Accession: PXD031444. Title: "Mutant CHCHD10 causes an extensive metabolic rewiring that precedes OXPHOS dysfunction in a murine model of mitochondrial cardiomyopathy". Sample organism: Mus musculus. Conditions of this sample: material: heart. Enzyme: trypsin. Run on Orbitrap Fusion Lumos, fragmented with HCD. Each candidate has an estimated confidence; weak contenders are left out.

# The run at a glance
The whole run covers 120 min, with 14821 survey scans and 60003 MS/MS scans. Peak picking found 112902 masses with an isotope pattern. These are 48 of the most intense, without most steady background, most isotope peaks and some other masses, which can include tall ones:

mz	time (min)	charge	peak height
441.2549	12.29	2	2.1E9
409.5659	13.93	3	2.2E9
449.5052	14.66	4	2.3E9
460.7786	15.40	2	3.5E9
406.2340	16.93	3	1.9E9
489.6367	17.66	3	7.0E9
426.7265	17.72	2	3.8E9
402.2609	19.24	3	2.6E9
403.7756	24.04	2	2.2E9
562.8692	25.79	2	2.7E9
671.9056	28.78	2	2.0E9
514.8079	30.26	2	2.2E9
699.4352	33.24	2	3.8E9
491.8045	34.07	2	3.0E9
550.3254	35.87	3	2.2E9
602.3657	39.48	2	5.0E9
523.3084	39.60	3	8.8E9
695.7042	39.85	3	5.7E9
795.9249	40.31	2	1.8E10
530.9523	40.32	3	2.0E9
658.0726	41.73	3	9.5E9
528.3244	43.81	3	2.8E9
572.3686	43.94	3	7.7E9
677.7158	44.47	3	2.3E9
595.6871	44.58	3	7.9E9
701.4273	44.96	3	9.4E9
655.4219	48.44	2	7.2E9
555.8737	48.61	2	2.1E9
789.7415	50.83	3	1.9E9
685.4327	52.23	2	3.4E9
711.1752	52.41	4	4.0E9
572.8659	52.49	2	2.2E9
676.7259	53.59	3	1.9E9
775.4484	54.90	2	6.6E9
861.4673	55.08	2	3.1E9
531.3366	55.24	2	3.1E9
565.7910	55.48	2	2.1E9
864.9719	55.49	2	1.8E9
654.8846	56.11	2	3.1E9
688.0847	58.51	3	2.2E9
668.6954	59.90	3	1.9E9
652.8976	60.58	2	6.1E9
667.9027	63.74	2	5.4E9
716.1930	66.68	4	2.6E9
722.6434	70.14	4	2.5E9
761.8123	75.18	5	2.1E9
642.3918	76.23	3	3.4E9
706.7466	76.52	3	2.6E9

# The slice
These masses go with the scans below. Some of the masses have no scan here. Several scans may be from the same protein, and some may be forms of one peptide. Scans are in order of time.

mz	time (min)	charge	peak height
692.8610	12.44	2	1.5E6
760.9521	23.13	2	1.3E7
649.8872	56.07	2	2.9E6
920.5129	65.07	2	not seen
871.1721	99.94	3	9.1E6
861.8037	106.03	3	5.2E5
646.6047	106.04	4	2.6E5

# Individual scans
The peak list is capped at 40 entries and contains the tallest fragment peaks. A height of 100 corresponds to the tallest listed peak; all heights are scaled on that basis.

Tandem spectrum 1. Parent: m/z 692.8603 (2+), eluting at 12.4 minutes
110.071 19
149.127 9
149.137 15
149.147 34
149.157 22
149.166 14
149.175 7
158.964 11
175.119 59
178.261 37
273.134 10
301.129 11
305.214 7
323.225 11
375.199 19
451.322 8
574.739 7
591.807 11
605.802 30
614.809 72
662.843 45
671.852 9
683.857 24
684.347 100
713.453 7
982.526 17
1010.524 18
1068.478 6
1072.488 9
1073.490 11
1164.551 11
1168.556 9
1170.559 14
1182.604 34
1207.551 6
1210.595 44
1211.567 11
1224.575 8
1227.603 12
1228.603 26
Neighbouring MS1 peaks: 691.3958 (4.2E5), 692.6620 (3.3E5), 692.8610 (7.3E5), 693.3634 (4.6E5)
Match: no reliable match

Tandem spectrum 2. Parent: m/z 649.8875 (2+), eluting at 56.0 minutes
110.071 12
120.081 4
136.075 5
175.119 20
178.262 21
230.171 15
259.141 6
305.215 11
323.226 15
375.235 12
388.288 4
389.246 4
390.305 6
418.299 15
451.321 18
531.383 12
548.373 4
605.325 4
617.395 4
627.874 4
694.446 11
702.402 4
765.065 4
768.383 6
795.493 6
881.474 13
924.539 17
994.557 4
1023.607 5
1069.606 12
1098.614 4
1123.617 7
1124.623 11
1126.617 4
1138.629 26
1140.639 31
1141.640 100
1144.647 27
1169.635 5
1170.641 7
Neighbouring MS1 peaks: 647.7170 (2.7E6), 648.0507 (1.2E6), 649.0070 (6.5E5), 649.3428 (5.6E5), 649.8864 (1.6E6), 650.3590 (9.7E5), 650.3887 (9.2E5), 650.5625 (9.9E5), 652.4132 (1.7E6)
Match: [+304.2071]-LLYTEVTR - firm
Annotated peaks: immonium Y (136.075), y1 (175.119), y2-NH3 (259.141), whole tag (305.215), y3 (375.235), a1 (390.305), b1 (418.299), b2 (531.383), y5 (605.325), b3 (694.446), y6 (768.383), b4 (795.493), y7 (881.474), b5 (924.539), b6 (1023.607)

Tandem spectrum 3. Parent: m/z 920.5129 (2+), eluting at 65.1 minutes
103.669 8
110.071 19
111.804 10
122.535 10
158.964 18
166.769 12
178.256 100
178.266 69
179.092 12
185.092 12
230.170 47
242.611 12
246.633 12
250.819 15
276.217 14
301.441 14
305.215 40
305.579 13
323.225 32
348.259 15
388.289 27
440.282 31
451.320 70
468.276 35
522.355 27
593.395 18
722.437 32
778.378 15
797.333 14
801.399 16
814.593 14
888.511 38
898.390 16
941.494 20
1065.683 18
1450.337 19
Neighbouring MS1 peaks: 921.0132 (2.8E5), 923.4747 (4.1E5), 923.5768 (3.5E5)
Match: [+304.2071]-YYM[+15.9949]LNIEAAK[+304.2071] - firm
Annotated peaks: whole tag (305.215), a1 (440.282), y1 (451.320), b1 (468.276), y2 (522.355), y3 (593.395), y4 (722.437), b3 (778.378), parent-CH4SO++ (888.511)

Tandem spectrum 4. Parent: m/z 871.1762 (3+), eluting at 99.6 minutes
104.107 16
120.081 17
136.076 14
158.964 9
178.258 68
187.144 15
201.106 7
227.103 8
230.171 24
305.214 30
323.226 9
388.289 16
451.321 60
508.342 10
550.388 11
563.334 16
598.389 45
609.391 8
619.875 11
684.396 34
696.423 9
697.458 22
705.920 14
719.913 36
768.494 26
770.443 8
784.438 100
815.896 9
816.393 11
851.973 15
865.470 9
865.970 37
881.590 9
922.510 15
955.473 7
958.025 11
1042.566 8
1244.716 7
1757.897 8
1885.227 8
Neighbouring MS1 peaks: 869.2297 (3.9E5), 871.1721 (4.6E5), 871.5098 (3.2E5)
Match: [+304.2071]-MK[+304.2071]QELEAEYLAVFK[+304.2071] - firm
Annotated peaks: immonium F (120.081), immonium Y (136.076), whole tag (305.214), y1 (451.321), b4++ (563.334), y2 (598.389), b5++ (619.875), b6++ (684.396), y3 (697.458), b7++ (719.913), y4 (768.494), b8++ (784.438), b9++ (865.970), b10++ (922.510), b11++ (958.025), y8 (1244.716)

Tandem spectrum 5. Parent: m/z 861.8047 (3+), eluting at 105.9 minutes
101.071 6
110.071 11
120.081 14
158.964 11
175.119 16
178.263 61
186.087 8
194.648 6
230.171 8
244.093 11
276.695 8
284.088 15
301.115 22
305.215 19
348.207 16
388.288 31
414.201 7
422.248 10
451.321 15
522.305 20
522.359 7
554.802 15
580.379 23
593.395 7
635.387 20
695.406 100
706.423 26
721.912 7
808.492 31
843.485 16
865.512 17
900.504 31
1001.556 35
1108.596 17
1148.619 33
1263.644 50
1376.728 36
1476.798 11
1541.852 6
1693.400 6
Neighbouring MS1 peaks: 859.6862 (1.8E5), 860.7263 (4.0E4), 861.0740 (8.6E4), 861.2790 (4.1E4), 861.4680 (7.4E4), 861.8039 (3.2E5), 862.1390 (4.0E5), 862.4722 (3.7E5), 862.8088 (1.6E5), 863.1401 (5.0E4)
Match: K[+304.2071]FDLGQDVIDFTGHALALYR - firm
Annotated peaks: immonium Q (101.071), immonium H (110.071), immonium F (120.081), y1 (175.119), int. GQ (186.087), int. QD (244.093), int. GQD (301.115), whole tag (305.215), b3++ (348.207), int. DLGQ (414.201), y7++ (422.248), y4 (522.305), b7++ (554.802), b2 (580.379), y5 (635.387), b3 (695.406), y6 (706.423), b4 (808.492), y7 (843.485), b5 (865.512), y8 (900.504), y9 (1001.556), b7 (1108.596), y10 (1148.619), y11 (1263.644), y12 (1376.728)

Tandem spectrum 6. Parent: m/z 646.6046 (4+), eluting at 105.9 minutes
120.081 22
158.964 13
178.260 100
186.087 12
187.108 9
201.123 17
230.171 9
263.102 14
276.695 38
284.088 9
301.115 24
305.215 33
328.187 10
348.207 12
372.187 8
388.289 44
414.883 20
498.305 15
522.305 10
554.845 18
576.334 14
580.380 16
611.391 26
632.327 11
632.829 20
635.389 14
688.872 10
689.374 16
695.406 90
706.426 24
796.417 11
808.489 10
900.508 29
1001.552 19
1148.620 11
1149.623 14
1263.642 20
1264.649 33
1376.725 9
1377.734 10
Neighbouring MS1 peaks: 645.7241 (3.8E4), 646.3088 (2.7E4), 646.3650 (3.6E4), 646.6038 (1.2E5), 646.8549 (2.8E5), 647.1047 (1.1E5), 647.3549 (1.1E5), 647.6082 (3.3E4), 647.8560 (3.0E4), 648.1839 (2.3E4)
The same neutral mass as scan 5, in a different charge state and at about the same time. Recurring here: that scan's y4, y5, y6, y8, y9, y10, y11 and y12.
Match: K[+304.2071]FDLGQDVIDFTGHALALYR - firm
Annotated peaks: immonium F (120.081), int. GQD (301.115), whole tag (305.215), int. DVI (328.187), b3++ (348.207), y4 (522.305), b2 (580.380), y11++ (632.327), y5 (635.389), y12++ (688.872), y12++ 13C (689.374), b3 (695.406), y6 (706.426), b4 (808.489), y8 (900.508), y9 (1001.552), y10 (1148.620), y10 13C (1149.623), y11 (1263.642), y12 (1376.725), y12 13C (1377.734)

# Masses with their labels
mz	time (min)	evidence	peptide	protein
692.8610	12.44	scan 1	not assigned	-
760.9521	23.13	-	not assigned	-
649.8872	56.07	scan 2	[+304.2071]-LLYTEVTR	Gdi1
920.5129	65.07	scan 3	[+304.2071]-YYM[+15.9949]LNIEAAK[+304.2071]	Snx5
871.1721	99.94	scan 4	[+304.2071]-MK[+304.2071]QELEAEYLAVFK[+304.2071]	Snx5
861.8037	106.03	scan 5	K[+304.2071]FDLGQDVIDFTGHALALYR	Gdi1
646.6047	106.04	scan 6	K[+304.2071]FDLGQDVIDFTGHALALYR	Gdi1

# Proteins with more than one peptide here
- Scans 2, 5 and 6: 2 peptides of Rab GDP dissociation inhibitor alpha (Gdi1, P50396). These scans cover residues 91-98 and 174-193 of its 447 residues.
- Scans 3 and 4: 2 peptides of Sorting nexin-5 (Snx5, Q9D8U8). These scans cover residues 124-137 and 297-306 of its 404 residues.